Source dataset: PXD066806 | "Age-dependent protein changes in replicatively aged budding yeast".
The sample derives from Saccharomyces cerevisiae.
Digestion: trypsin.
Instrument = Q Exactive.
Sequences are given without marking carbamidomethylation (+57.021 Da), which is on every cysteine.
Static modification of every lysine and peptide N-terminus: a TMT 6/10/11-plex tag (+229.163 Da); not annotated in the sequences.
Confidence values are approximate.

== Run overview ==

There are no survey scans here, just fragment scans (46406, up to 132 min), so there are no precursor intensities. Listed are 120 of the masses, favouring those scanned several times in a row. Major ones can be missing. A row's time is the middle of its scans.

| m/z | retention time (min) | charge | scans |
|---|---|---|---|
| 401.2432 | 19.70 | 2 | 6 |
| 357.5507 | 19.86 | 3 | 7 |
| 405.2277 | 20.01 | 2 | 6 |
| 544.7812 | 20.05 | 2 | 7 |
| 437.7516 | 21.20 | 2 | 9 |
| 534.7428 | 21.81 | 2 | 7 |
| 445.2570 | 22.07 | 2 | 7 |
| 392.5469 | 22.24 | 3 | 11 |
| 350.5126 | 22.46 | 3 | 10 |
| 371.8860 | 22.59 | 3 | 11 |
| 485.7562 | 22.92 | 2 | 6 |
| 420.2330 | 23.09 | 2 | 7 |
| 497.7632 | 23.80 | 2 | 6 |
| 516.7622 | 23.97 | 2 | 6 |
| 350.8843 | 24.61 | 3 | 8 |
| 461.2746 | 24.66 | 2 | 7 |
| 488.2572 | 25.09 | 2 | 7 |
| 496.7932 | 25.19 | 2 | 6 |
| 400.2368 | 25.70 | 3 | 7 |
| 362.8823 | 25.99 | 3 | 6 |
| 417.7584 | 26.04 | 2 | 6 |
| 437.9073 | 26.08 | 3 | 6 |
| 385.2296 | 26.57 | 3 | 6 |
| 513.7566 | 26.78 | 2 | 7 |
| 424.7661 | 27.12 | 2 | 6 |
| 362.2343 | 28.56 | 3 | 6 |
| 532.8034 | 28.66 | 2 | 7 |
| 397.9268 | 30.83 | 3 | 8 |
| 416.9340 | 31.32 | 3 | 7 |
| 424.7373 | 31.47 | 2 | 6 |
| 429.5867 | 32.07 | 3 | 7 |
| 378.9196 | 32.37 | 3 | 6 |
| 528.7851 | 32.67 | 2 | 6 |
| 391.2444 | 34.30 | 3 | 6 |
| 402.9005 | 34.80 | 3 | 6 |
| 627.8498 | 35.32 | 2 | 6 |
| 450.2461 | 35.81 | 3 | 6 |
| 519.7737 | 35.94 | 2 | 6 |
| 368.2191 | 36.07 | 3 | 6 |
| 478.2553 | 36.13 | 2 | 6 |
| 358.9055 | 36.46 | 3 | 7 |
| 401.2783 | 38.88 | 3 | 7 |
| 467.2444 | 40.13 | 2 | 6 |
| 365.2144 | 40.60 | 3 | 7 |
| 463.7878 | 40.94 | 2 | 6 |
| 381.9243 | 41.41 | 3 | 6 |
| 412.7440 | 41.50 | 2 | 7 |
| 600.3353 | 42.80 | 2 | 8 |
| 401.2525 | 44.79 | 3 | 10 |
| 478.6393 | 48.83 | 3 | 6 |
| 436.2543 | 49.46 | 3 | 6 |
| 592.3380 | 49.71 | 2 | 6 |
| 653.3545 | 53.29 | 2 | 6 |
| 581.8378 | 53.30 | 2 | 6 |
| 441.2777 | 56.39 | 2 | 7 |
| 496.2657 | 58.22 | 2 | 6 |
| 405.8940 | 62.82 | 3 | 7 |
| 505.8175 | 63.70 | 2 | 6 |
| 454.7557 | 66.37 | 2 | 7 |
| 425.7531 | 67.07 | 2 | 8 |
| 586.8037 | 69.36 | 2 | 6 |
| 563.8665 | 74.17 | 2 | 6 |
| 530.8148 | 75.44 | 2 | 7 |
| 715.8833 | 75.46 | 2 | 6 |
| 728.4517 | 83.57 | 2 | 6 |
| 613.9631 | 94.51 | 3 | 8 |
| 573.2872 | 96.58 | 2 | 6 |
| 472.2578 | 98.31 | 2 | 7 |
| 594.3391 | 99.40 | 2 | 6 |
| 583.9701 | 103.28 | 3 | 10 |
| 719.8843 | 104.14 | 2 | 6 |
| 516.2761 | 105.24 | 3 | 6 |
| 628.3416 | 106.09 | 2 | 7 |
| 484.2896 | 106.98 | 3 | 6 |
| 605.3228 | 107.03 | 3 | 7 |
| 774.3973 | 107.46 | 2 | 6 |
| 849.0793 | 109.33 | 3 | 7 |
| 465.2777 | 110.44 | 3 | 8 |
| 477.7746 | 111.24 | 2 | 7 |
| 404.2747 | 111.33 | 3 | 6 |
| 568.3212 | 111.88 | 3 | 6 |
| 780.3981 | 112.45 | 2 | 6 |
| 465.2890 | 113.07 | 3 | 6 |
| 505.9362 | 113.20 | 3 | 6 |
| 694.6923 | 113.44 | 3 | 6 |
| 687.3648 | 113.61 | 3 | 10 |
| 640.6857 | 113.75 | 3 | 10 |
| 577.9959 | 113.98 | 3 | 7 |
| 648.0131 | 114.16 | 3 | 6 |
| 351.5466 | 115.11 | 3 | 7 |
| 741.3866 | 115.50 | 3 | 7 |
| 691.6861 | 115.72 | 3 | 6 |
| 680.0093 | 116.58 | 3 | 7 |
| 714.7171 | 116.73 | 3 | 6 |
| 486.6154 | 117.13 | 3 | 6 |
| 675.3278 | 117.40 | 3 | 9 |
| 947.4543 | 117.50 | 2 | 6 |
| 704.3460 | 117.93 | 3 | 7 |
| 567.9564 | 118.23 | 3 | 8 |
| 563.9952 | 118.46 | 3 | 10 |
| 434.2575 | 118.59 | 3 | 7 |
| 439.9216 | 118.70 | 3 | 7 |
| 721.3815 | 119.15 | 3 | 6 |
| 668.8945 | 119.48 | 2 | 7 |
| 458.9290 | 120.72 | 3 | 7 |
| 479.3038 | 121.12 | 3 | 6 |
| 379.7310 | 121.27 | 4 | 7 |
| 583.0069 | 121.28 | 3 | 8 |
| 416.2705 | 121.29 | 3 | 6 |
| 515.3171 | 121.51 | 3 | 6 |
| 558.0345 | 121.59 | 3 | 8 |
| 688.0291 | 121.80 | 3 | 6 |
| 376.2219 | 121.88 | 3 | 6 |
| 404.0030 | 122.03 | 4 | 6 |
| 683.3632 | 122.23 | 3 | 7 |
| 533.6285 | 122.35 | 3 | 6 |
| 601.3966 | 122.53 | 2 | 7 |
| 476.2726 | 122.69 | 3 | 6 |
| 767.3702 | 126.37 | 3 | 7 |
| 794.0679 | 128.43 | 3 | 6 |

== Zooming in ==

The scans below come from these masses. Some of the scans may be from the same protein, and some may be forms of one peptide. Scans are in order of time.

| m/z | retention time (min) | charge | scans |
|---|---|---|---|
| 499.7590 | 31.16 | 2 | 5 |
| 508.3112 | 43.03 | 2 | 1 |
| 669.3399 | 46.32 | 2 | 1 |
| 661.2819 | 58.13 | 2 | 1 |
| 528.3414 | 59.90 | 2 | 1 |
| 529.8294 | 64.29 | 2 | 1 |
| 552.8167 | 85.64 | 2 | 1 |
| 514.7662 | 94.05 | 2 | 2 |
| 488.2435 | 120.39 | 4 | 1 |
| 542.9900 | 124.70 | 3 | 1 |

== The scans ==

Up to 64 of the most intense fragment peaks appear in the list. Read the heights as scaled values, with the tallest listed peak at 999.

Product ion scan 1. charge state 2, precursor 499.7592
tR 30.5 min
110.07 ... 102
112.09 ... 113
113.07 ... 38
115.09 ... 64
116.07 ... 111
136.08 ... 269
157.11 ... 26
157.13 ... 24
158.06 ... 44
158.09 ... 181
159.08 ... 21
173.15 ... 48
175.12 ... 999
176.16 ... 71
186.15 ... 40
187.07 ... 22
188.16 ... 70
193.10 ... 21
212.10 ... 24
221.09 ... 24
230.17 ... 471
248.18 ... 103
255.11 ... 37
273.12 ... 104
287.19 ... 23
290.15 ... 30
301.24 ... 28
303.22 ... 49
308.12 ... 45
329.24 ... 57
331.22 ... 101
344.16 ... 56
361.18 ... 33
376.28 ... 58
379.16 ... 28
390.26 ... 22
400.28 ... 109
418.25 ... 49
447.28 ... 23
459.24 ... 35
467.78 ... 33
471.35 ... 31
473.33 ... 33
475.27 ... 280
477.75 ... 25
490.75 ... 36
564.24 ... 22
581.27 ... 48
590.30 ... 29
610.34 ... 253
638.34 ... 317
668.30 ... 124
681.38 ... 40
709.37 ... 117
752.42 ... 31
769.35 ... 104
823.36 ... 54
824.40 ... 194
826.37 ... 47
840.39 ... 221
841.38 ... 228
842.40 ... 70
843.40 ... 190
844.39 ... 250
Best match: TSGYADR
How sure: almost certain, 99%
Source protein: 1,3-beta-glucanosyltransferase GAS1 (GAS1, P22146)
Marked peaks:
110.07 ... 102 (?)
112.09 ... 113 (immonium R-NH3)
113.07 ... 38 (?)
115.09 ... 64 (?)
116.07 ... 111 (?)
136.08 ... 269 (immonium Y)
157.11 ... 26 (y1-H2O)
157.13 ... 24 (?)
158.06 ... 44 (?)
158.09 ... 181 (y1-NH3)
159.08 ... 21 (internal-AD-CO)
173.15 ... 48 (?)
175.12 ... 999 (y1)
176.16 ... 71 (?)
186.15 ... 40 (?)
187.07 ... 22 (internal-AD)
188.16 ... 70 (?)
193.10 ... 21 (internal-GY-CO)
212.10 ... 24 (?)
221.09 ... 24 (internal-GY)
230.17 ... 471 (intact tag)
248.18 ... 103 (?)
255.11 ... 37 (?)
273.12 ... 104 (y2-NH3)
287.19 ... 23 (?)
290.15 ... 30 (y2)
301.24 ... 28 (?)
303.22 ... 49 (a1)
308.12 ... 45 (internal-SGY)
329.24 ... 57 (?)
331.22 ... 101 (b1)
344.16 ... 56 (y3-NH3)
361.18 ... 33 (y3)
376.28 ... 58 (?)
379.16 ... 28 (internal-SGYA)
390.26 ... 22 (a2)
400.28 ... 109 (?)
418.25 ... 49 (b2)
447.28 ... 23 (a3)
459.24 ... 35 (?)
467.78 ... 33 (?)
471.35 ... 31 (?)
473.33 ... 33 (?)
475.27 ... 280 (b3)
477.75 ... 25 (?)
490.75 ... 36 (parent-H2O(2+))
564.24 ... 22 (y5-NH3)
581.27 ... 48 (y5)
590.30 ... 29 (?)
610.34 ... 253 (a4)
638.34 ... 317 (b4)
668.30 ... 124 (y6)
681.38 ... 40 (a5)
709.37 ... 117 (b5)
752.42 ... 31 (?)
769.35 ... 104 (?)
823.36 ... 54 (?)
824.40 ... 194 (b6)
826.37 ... 47 (?)
840.39 ... 221 (?)
841.38 ... 228 (?)
842.40 ... 70 (?)
843.40 ... 190 (?)
844.39 ... 250 (?)

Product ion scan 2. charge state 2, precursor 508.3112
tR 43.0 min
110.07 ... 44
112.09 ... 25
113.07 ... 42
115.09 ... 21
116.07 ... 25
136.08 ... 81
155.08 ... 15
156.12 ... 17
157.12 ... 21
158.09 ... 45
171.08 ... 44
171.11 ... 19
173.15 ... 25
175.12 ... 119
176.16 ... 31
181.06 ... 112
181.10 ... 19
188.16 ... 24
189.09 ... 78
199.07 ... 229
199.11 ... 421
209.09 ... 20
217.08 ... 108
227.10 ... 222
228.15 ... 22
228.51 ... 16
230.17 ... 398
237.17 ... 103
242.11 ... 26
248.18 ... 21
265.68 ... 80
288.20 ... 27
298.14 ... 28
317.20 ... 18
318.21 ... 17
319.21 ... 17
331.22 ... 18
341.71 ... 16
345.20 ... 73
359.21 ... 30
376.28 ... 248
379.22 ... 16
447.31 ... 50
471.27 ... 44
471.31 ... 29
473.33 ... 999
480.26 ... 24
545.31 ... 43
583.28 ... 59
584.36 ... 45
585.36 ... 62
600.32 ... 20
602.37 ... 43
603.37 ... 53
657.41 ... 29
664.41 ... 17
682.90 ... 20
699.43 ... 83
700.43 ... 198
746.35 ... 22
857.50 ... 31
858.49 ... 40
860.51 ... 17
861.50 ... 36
Best match: not identified

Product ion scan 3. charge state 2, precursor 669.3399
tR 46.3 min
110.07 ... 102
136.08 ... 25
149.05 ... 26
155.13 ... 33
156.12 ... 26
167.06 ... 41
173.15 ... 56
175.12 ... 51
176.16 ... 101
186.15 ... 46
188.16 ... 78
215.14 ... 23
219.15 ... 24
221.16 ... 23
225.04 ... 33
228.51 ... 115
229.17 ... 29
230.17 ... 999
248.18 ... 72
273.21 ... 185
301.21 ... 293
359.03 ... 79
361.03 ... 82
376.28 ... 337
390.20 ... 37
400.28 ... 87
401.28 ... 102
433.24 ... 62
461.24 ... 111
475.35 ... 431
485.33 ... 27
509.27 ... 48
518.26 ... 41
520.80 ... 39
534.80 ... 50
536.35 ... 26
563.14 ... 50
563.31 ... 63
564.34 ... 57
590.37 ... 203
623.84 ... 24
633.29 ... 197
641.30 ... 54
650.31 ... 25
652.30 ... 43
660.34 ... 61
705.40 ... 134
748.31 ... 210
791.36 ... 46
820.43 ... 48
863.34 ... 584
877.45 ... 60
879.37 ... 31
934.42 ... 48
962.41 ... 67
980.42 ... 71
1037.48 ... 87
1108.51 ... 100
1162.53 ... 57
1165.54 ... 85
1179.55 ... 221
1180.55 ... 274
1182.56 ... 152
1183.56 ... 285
Best match: ACGDDDVK
How sure: almost certain, 99%
Source protein: 1,3-beta-glucanosyltransferase GAS1 (GAS1, P22146)
Marked peaks:
110.07 ... 102 (?)
136.08 ... 25 (?)
149.05 ... 26 (?)
155.13 ... 33 (?)
156.12 ... 26 (?)
167.06 ... 41 (?)
173.15 ... 56 (?)
175.12 ... 51 (?)
176.16 ... 101 (?)
186.15 ... 46 (?)
188.16 ... 78 (?)
215.14 ... 23 (?)
219.15 ... 24 (?)
221.16 ... 23 (?)
225.04 ... 33 (?)
228.51 ... 115 (?)
229.17 ... 29 (?)
230.17 ... 999 (intact tag)
248.18 ... 72 (?)
273.21 ... 185 (a1)
301.21 ... 293 (b1)
359.03 ... 79 (?)
361.03 ... 82 (?)
376.28 ... 337 (y1)
390.20 ... 37 (?)
400.28 ... 87 (?)
401.28 ... 102 (?)
433.24 ... 62 (a2)
461.24 ... 111 (b2)
475.35 ... 431 (y2)
485.33 ... 27 (?)
509.27 ... 48 (?)
518.26 ... 41 (b3)
520.80 ... 39 (?)
534.80 ... 50 (?)
536.35 ... 26 (?)
563.14 ... 50 (?)
563.31 ... 63 (?)
564.34 ... 57 (?)
590.37 ... 203 (y3)
623.84 ... 24 (?)
633.29 ... 197 (b4)
641.30 ... 54 (?)
650.31 ... 25 (?)
652.30 ... 43 (?)
660.34 ... 61 (parent-H2O(2+))
705.40 ... 134 (y4)
748.31 ... 210 (b5)
791.36 ... 46 (?)
820.43 ... 48 (y5)
863.34 ... 584 (b6)
877.45 ... 60 (y6)
879.37 ... 31 (?)
934.42 ... 48 (a7)
962.41 ... 67 (b7)
980.42 ... 71 (?)
1037.48 ... 87 (y7)
1108.51 ... 100 (?)
1162.53 ... 57 (?)
1165.54 ... 85 (?)
1179.55 ... 221 (?)
1180.55 ... 274 (?)
1182.56 ... 152 (?)
1183.56 ... 285 (?)

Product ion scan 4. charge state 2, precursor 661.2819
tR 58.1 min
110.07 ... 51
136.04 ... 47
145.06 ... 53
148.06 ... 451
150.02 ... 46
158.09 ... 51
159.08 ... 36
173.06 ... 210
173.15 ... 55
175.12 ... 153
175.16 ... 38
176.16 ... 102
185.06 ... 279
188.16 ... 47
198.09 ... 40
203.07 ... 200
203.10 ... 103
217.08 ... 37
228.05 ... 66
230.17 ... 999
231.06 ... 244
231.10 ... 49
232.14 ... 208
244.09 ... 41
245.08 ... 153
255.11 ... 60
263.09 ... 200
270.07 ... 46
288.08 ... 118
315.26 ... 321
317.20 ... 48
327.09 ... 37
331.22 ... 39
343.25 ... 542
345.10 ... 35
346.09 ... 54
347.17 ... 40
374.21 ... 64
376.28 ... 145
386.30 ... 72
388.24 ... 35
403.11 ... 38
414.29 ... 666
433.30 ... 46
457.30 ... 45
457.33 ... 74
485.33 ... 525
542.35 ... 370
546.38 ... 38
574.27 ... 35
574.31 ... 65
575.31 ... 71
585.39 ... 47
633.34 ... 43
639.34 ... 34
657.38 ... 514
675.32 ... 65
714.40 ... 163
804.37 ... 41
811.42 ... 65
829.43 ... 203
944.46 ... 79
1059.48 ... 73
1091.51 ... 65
Best match: IAAGDGDDDDE
How sure: almost certain, 99%
Source protein: Cytochrome b-c1 complex subunit 9, mitochondrial (QCR9, P22289)
Marked peaks:
110.07 ... 51 (?)
136.04 ... 47 (?)
145.06 ... 53 (internal-GD-CO)
148.06 ... 451 (y1)
150.02 ... 46 (?)
158.09 ... 51 (?)
159.08 ... 36 (?)
173.06 ... 210 (internal-GD)
173.15 ... 55 (?)
175.12 ... 153 (?)
175.16 ... 38 (?)
176.16 ... 102 (?)
185.06 ... 279 (?)
188.16 ... 47 (?)
198.09 ... 40 (?)
203.07 ... 200 (internal-DD-CO)
203.10 ... 103 (?)
217.08 ... 37 (?)
228.05 ... 66 (?)
230.17 ... 999 (intact tag)
231.06 ... 244 (internal-DD)
231.10 ... 49 (?)
232.14 ... 208 (?)
244.09 ... 41 (internal-AGD)
245.08 ... 153 (y2-H2O)
255.11 ... 60 (?)
263.09 ... 200 (y2)
270.07 ... 46 (?)
288.08 ... 118 (internal-DGD)
315.26 ... 321 (a1)
317.20 ... 48 (?)
327.09 ... 37 (?)
331.22 ... 39 (?)
343.25 ... 542 (b1)
345.10 ... 35 (internal-GDGD)
346.09 ... 54 (internal-DDD)
347.17 ... 40 (?)
374.21 ... 64 (?)
376.28 ... 145 (?)
386.30 ... 72 (a2)
388.24 ... 35 (?)
403.11 ... 38 (internal-DGDD)
414.29 ... 666 (b2)
433.30 ... 46 (?)
457.30 ... 45 (?)
457.33 ... 74 (a3)
485.33 ... 525 (b3)
542.35 ... 370 (b4)
546.38 ... 38 (?)
574.27 ... 35 (?)
574.31 ... 65 (?)
575.31 ... 71 (?)
585.39 ... 47 (?)
633.34 ... 43 (?)
639.34 ... 34 (?)
657.38 ... 514 (b5)
675.32 ... 65 (?)
714.40 ... 163 (b6)
804.37 ... 41 (?)
811.42 ... 65 (b7-H2O)
829.43 ... 203 (b7)
944.46 ... 79 (b8)
1059.48 ... 73 (b9)
1091.51 ... 65 (?)

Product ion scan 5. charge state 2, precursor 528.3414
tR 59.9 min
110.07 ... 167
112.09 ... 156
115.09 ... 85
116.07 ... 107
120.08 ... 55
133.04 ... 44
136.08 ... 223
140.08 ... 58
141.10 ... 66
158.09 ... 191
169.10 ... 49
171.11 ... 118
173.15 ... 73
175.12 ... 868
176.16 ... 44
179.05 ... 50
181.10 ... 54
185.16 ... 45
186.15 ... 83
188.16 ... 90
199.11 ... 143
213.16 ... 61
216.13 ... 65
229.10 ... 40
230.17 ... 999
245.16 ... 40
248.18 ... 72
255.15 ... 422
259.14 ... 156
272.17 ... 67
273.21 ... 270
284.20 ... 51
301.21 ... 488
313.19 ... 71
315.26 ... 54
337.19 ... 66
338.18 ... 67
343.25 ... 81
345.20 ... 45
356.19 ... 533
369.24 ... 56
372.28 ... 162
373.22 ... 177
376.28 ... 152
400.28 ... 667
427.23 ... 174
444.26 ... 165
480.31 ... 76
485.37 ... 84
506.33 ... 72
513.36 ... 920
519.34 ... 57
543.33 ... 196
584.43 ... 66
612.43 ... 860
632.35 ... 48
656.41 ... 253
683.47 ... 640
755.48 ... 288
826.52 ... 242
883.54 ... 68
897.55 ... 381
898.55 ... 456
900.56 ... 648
Best match: AVIVAPTR
How sure: almost certain, 99%
Source protein: ATP-dependent RNA helicase MSS116, mitochondrial (MSS116, P15424)
Marked peaks:
110.07 ... 167 (?)
112.09 ... 156 (immonium R-NH3)
115.09 ... 85 (?)
116.07 ... 107 (?)
120.08 ... 55 (?)
133.04 ... 44 (?)
136.08 ... 223 (?)
140.08 ... 58 (?)
141.10 ... 66 (internal-AP-CO)
158.09 ... 191 (y1-NH3)
169.10 ... 49 (internal-AP)
171.11 ... 118 (internal-VA)
173.15 ... 73 (?)
175.12 ... 868 (y1)
176.16 ... 44 (?)
179.05 ... 50 (?)
181.10 ... 54 (internal-PT-H2O)
185.16 ... 45 (internal-VI-CO)
186.15 ... 83 (?)
188.16 ... 90 (?)
199.11 ... 143 (internal-PT)
213.16 ... 61 (internal-VI)
216.13 ... 65 (?)
229.10 ... 40 (?)
230.17 ... 999 (intact tag)
245.16 ... 40 (?)
248.18 ... 72 (?)
255.15 ... 422 (?)
259.14 ... 156 (y2-NH3)
272.17 ... 67 (?)
273.21 ... 270 (a1)
284.20 ... 51 (internal-IVA)
301.21 ... 488 (b1)
313.19 ... 71 (?)
315.26 ... 54 (?)
337.19 ... 66 (?)
338.18 ... 67 (?)
343.25 ... 81 (?)
345.20 ... 45 (?)
356.19 ... 533 (y3-NH3)
369.24 ... 56 (y7-H2O(2+))
372.28 ... 162 (a2)
373.22 ... 177 (y3)
376.28 ... 152 (?)
400.28 ... 667 (b2)
427.23 ... 174 (y4-NH3)
444.26 ... 165 (y4)
480.31 ... 76 (?)
485.37 ... 84 (a3)
506.33 ... 72 (?)
513.36 ... 920 (b3)
519.34 ... 57 (parent-H2O(2+))
543.33 ... 196 (y5)
584.43 ... 66 (a4)
612.43 ... 860 (b4)
632.35 ... 48 (?)
656.41 ... 253 (y6)
683.47 ... 640 (b5)
755.48 ... 288 (y7)
826.52 ... 242 (?)
883.54 ... 68 (?)
897.55 ... 381 (?)
898.55 ... 456 (?)
900.56 ... 648 (?)

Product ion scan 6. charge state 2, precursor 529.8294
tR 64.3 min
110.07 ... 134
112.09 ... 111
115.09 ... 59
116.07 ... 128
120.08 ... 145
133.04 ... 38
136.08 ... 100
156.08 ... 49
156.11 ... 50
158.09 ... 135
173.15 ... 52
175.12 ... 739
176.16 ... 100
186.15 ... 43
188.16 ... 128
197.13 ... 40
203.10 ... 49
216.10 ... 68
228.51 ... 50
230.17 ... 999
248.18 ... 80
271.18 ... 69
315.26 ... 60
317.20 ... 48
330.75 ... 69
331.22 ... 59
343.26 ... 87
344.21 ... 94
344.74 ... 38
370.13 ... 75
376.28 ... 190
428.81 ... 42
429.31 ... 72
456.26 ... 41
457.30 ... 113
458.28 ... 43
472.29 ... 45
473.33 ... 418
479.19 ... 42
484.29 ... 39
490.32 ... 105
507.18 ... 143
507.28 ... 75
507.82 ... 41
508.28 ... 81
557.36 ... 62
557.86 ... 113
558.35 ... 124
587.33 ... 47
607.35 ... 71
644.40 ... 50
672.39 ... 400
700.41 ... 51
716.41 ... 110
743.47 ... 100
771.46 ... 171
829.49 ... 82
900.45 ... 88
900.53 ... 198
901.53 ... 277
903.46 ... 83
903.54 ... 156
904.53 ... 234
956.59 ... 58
Best match: LNTNVIR
How sure: more likely than not, 75%
Source protein: 1,3-beta-glucanosyltransferase GAS1 (GAS1, P22146), if the peptide is right
Marked peaks:
110.07 ... 134 (?)
112.09 ... 111 (immonium R-NH3)
115.09 ... 59 (?)
116.07 ... 128 (?)
120.08 ... 145 (?)
133.04 ... 38 (?)
136.08 ... 100 (?)
156.08 ... 49 (?)
156.11 ... 50 (?)
158.09 ... 135 (y1-NH3)
173.15 ... 52 (?)
175.12 ... 739 (y1)
176.16 ... 100 (?)
186.15 ... 43 (?)
188.16 ... 128 (?)
197.13 ... 40 (?)
203.10 ... 49 (?)
216.10 ... 68 (?)
228.51 ... 50 (?)
230.17 ... 999 (intact tag)
248.18 ... 80 (?)
271.18 ... 69 (y2-NH3)
315.26 ... 60 (a1)
317.20 ... 48 (?)
330.75 ... 69 (?)
331.22 ... 59 (?)
343.26 ... 87 (b1)
344.21 ... 94 (?)
344.74 ... 38 (?)
370.13 ... 75 (?)
376.28 ... 190 (?)
428.81 ... 42 (?)
429.31 ... 72 (a2)
456.26 ... 41 (?)
457.30 ... 113 (b2)
458.28 ... 43 (?)
472.29 ... 45 (?)
473.33 ... 418 (?)
479.19 ... 42 (?)
484.29 ... 39 (y4-NH3)
490.32 ... 105 (?)
507.18 ... 143 (?)
507.28 ... 75 (?)
507.82 ... 41 (?)
508.28 ... 81 (?)
557.36 ... 62 (?)
557.86 ... 113 (?)
558.35 ... 124 (b3)
587.33 ... 47 (?)
607.35 ... 71 (?)
644.40 ... 50 (a4)
672.39 ... 400 (b4)
700.41 ... 51 (?)
716.41 ... 110 (y6)
743.47 ... 100 (a5)
771.46 ... 171 (b5)
829.49 ... 82 (?)
900.45 ... 88 (?)
900.53 ... 198 (?)
901.53 ... 277 (?)
903.46 ... 83 (?)
903.54 ... 156 (?)
904.53 ... 234 (?)
956.59 ... 58 (?)

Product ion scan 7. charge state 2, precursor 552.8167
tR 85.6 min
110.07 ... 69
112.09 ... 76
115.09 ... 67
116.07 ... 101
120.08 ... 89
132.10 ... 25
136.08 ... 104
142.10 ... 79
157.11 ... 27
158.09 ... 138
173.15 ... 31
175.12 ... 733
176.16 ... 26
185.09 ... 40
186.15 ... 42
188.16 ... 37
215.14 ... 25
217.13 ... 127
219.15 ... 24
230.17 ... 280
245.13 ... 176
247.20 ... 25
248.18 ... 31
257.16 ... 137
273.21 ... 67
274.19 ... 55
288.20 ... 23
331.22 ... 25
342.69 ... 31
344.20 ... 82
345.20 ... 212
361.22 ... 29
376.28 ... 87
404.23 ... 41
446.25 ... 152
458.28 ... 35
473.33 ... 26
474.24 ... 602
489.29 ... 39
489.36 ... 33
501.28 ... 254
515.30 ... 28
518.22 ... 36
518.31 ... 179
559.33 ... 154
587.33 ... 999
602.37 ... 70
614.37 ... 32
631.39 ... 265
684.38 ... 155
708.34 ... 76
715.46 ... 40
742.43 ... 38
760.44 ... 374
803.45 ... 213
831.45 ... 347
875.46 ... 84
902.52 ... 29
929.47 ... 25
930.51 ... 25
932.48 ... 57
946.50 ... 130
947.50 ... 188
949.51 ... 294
Best match: DELPFVR
How sure: almost certain, 99%
Source protein: ATP-dependent RNA helicase MSS116, mitochondrial (MSS116, P15424)
Marked peaks:
110.07 ... 69 (?)
112.09 ... 76 (immonium R-NH3)
115.09 ... 67 (?)
116.07 ... 101 (?)
120.08 ... 89 (immonium F)
132.10 ... 25 (?)
136.08 ... 104 (?)
142.10 ... 79 (?)
157.11 ... 27 (y1-H2O)
158.09 ... 138 (y1-NH3)
173.15 ... 31 (?)
175.12 ... 733 (y1)
176.16 ... 26 (?)
185.09 ... 40 (?)
186.15 ... 42 (?)
188.16 ... 37 (?)
215.14 ... 25 (?)
217.13 ... 127 (internal-PF-CO)
219.15 ... 24 (?)
230.17 ... 280 (intact tag)
245.13 ... 176 (internal-PF)
247.20 ... 25 (?)
248.18 ... 31 (?)
257.16 ... 137 (y2-NH3)
273.21 ... 67 (?)
274.19 ... 55 (y2)
288.20 ... 23 (?)
331.22 ... 25 (?)
342.69 ... 31 (?)
344.20 ... 82 (internal-PFV)
345.20 ... 212 (b1)
361.22 ... 29 (?)
376.28 ... 87 (?)
404.23 ... 41 (y3-NH3)
446.25 ... 152 (a2)
458.28 ... 35 (?)
473.33 ... 26 (?)
474.24 ... 602 (b2)
489.29 ... 39 (?)
489.36 ... 33 (?)
501.28 ... 254 (y4-NH3)
515.30 ... 28 (?)
518.22 ... 36 (?)
518.31 ... 179 (y4)
559.33 ... 154 (a3)
587.33 ... 999 (b3)
602.37 ... 70 (?)
614.37 ... 32 (y5-NH3)
631.39 ... 265 (y5)
684.38 ... 155 (b4)
708.34 ... 76 (?)
715.46 ... 40 (?)
742.43 ... 38 (y6-H2O)
760.44 ... 374 (y6)
803.45 ... 213 (a5)
831.45 ... 347 (b5)
875.46 ... 84 (?)
902.52 ... 29 (a6)
929.47 ... 25 (?)
930.51 ... 25 (b6)
932.48 ... 57 (?)
946.50 ... 130 (?)
947.50 ... 188 (?)
949.51 ... 294 (?)

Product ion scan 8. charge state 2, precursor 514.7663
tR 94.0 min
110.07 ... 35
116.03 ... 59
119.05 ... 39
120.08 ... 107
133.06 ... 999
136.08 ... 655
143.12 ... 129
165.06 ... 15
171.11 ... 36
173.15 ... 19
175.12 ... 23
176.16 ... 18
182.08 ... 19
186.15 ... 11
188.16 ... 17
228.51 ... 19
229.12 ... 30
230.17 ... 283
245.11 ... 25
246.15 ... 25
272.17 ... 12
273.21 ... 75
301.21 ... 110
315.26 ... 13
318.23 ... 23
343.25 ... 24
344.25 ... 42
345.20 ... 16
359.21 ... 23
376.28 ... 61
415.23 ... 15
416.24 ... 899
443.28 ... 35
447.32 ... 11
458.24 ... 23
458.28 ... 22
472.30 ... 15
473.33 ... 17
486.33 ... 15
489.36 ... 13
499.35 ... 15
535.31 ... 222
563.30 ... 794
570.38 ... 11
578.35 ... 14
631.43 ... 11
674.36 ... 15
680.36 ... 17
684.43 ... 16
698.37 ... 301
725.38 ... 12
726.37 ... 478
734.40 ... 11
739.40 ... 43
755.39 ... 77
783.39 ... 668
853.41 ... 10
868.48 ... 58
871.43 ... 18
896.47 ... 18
Best match: ADFYGIN
How sure: highly likely, 95%
Source protein: 1,3-beta-glucanosyltransferase GAS1 (GAS1, P22146) (or a close relative)
Marked peaks:
110.07 ... 35 (?)
116.03 ... 59 (y1-NH3)
119.05 ... 39 (?)
120.08 ... 107 (immonium F)
133.06 ... 999 (y1)
136.08 ... 655 (immonium Y)
143.12 ... 129 (internal-GI-CO)
165.06 ... 15 (?)
171.11 ... 36 (internal-GI)
173.15 ... 19 (?)
175.12 ... 23 (?)
176.16 ... 18 (?)
182.08 ... 19 (?)
186.15 ... 11 (?)
188.16 ... 17 (?)
228.51 ... 19 (?)
229.12 ... 30 (y2-NH3)
230.17 ... 283 (intact tag)
245.11 ... 25 (?)
246.15 ... 25 (y2)
272.17 ... 12 (?)
273.21 ... 75 (a1)
301.21 ... 110 (b1)
315.26 ... 13 (?)
318.23 ... 23 (?)
343.25 ... 24 (?)
344.25 ... 42 (?)
345.20 ... 16 (?)
359.21 ... 23 (?)
376.28 ... 61 (?)
415.23 ... 15 (?)
416.24 ... 899 (b2)
443.28 ... 35 (?)
447.32 ... 11 (?)
458.24 ... 23 (?)
458.28 ... 22 (?)
472.30 ... 15 (?)
473.33 ... 17 (?)
486.33 ... 15 (?)
489.36 ... 13 (?)
499.35 ... 15 (?)
535.31 ... 222 (a3)
563.30 ... 794 (b3)
570.38 ... 11 (?)
578.35 ... 14 (?)
631.43 ... 11 (?)
674.36 ... 15 (?)
680.36 ... 17 (?)
684.43 ... 16 (?)
698.37 ... 301 (a4)
725.38 ... 12 (?)
726.37 ... 478 (b4)
734.40 ... 11 (?)
739.40 ... 43 (?)
755.39 ... 77 (a5)
783.39 ... 668 (b5)
853.41 ... 10 (?)
868.48 ... 58 (a6)
871.43 ... 18 (?)
896.47 ... 18 (b6)

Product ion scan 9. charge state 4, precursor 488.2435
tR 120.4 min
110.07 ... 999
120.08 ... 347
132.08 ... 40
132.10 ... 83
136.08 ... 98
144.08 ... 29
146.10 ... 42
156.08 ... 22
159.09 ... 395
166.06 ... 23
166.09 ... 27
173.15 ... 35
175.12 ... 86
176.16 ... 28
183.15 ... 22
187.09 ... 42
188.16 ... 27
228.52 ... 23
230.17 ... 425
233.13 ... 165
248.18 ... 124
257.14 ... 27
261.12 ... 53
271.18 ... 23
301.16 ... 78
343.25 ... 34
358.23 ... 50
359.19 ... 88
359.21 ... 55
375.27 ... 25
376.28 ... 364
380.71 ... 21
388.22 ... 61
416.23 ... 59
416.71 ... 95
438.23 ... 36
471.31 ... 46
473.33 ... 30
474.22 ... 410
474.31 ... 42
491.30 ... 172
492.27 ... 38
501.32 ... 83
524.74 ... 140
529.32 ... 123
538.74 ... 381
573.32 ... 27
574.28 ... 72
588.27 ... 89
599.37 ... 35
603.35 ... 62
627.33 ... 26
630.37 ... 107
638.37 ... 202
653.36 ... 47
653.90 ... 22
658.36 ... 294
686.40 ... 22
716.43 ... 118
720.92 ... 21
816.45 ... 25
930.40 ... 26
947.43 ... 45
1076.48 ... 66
Best match: SREDDDEVHFDK
How sure: almost certain, 99%
Source protein: ATP-dependent RNA helicase MSS116, mitochondrial (MSS116, P15424)
Marked peaks:
110.07 ... 999 (immonium H)
120.08 ... 347 (immonium F)
132.08 ... 40 (?)
132.10 ... 83 (?)
136.08 ... 98 (?)
144.08 ... 29 (?)
146.10 ... 42 (?)
156.08 ... 22 (?)
159.09 ... 395 (?)
166.06 ... 23 (?)
166.09 ... 27 (?)
173.15 ... 35 (?)
175.12 ... 86 (?)
176.16 ... 28 (?)
183.15 ... 22 (?)
187.09 ... 42 (?)
188.16 ... 27 (?)
228.52 ... 23 (?)
230.17 ... 425 (intact tag)
233.13 ... 165 (?)
248.18 ... 124 (?)
257.14 ... 27 (?)
261.12 ... 53 (?)
271.18 ... 23 (?)
301.16 ... 78 (?)
343.25 ... 34 (?)
358.23 ... 50 (?)
359.19 ... 88 (b4(2+))
359.21 ... 55 (?)
375.27 ... 25 (?)
376.28 ... 364 (y1)
380.71 ... 21 (?)
388.22 ... 61 (y4(2+))
416.23 ... 59 (?)
416.71 ... 95 (b5(2+))
438.23 ... 36 (?)
471.31 ... 46 (?)
473.33 ... 30 (?)
474.22 ... 410 (b6(2+))
474.31 ... 42 (?)
491.30 ... 172 (y2)
492.27 ... 38 (?)
501.32 ... 83 (?)
524.74 ... 140 (?)
529.32 ... 123 (?)
538.74 ... 381 (b7(2+))
573.32 ... 27 (?)
574.28 ... 72 (?)
588.27 ... 89 (b8(2+))
599.37 ... 35 (?)
603.35 ... 62 (?)
627.33 ... 26 (?)
630.37 ... 107 (?)
638.37 ... 202 (y3)
653.36 ... 47 (?)
653.90 ... 22 (?)
658.36 ... 294 (?)
686.40 ... 22 (?)
716.43 ... 118 (?)
720.92 ... 21 (?)
816.45 ... 25 (?)
930.40 ... 26 (b6-NH3)
947.43 ... 45 (b6)
1076.48 ... 66 (b7)

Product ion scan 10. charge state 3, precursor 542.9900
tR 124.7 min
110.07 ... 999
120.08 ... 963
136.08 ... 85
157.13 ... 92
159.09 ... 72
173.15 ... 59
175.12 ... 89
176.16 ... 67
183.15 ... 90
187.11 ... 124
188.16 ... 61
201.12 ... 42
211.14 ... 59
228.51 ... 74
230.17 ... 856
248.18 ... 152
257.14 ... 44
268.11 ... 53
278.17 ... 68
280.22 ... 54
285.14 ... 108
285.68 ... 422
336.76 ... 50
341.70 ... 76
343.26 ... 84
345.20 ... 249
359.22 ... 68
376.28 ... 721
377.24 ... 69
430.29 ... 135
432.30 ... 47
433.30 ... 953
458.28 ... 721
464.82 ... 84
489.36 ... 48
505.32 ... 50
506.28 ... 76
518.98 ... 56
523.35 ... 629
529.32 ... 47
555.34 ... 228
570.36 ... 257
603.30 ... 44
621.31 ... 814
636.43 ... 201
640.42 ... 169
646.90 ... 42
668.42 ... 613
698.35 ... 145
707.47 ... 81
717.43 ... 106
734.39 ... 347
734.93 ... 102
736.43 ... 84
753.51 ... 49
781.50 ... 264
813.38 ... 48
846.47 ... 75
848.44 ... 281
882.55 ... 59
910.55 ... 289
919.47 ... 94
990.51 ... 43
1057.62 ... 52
Best match: DLPILEFHGK
How sure: almost certain, 99%
Source protein: ATP-dependent RNA helicase MSS116, mitochondrial (MSS116, P15424)
Marked peaks:
110.07 ... 999 (immonium H)
120.08 ... 963 (immonium F)
136.08 ... 85 (?)
157.13 ... 92 (?)
159.09 ... 72 (?)
173.15 ... 59 (?)
175.12 ... 89 (?)
176.16 ... 67 (?)
183.15 ... 90 (internal-LP-CO)
187.11 ... 124 (?)
188.16 ... 61 (?)
201.12 ... 42 (?)
211.14 ... 59 (internal-LP)
228.51 ... 74 (?)
230.17 ... 856 (intact tag)
248.18 ... 152 (?)
257.14 ... 44 (internal-FH-CO)
268.11 ... 53 (?)
278.17 ... 68 (?)
280.22 ... 54 (?)
285.14 ... 108 (internal-FH)
285.68 ... 422 (y3(2+))
336.76 ... 50 (?)
341.70 ... 76 (?)
343.26 ... 84 (?)
345.20 ... 249 (b1)
359.22 ... 68 (y4(2+))
376.28 ... 721 (y1)
377.24 ... 69 (?)
430.29 ... 135 (a2)
432.30 ... 47 (?)
433.30 ... 953 (y2)
458.28 ... 721 (b2)
464.82 ... 84 (?)
489.36 ... 48 (?)
505.32 ... 50 (?)
506.28 ... 76 (?)
518.98 ... 56 (?)
523.35 ... 629 (?)
529.32 ... 47 (?)
555.34 ... 228 (b3)
570.36 ... 257 (y3)
603.30 ... 44 (?)
621.31 ... 814 (?)
636.43 ... 201 (?)
640.42 ... 169 (a4)
646.90 ... 42 (?)
668.42 ... 613 (b4)
698.35 ... 145 (?)
707.47 ... 81 (?)
717.43 ... 106 (y4)
734.39 ... 347 (?)
734.93 ... 102 (?)
736.43 ... 84 (?)
753.51 ... 49 (a5)
781.50 ... 264 (b5)
813.38 ... 48 (?)
846.47 ... 75 (y5)
848.44 ... 281 (?)
882.55 ... 59 (a6)
910.55 ... 289 (b6)
919.47 ... 94 (?)
990.51 ... 43 (?)
1057.62 ... 52 (b7)

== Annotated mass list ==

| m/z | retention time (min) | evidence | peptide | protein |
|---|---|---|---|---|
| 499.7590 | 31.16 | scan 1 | TSGYADR | GAS1 |
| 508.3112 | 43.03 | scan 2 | unknown | - |
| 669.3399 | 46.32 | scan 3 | ACGDDDVK | GAS1 |
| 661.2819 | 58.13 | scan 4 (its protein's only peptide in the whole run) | IAAGDGDDDDE | QCR9 (rests on one peptide) |
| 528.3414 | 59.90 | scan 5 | AVIVAPTR | MSS116 |
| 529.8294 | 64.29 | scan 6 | LNTNVIR (uncertain) | GAS1, if the peptide is right |
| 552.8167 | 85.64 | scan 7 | DELPFVR | MSS116 |
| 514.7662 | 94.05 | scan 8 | ADFYGIN | GAS1 (or a close relative) |
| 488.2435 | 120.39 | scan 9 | SREDDDEVHFDK | MSS116 |
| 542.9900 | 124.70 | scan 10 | DLPILEFHGK | MSS116 |

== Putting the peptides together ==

- Scans 1, 3 and 8: 3 peptides of 1,3-beta-glucanosyltransferase GAS1 (GAS1, P22146). These scans cover residues 215-229 and 241-247 of its 559 residues. 1 of the peptides could also come from a close relative. Scan 6 may belong here too.
- Scans 5, 7, 9 and 10: 4 peptides of ATP-dependent RNA helicase MSS116, mitochondrial (MSS116, P15424). These scans cover residues 73-84, 183-190, 400-409 and 483-489 of its 664 residues.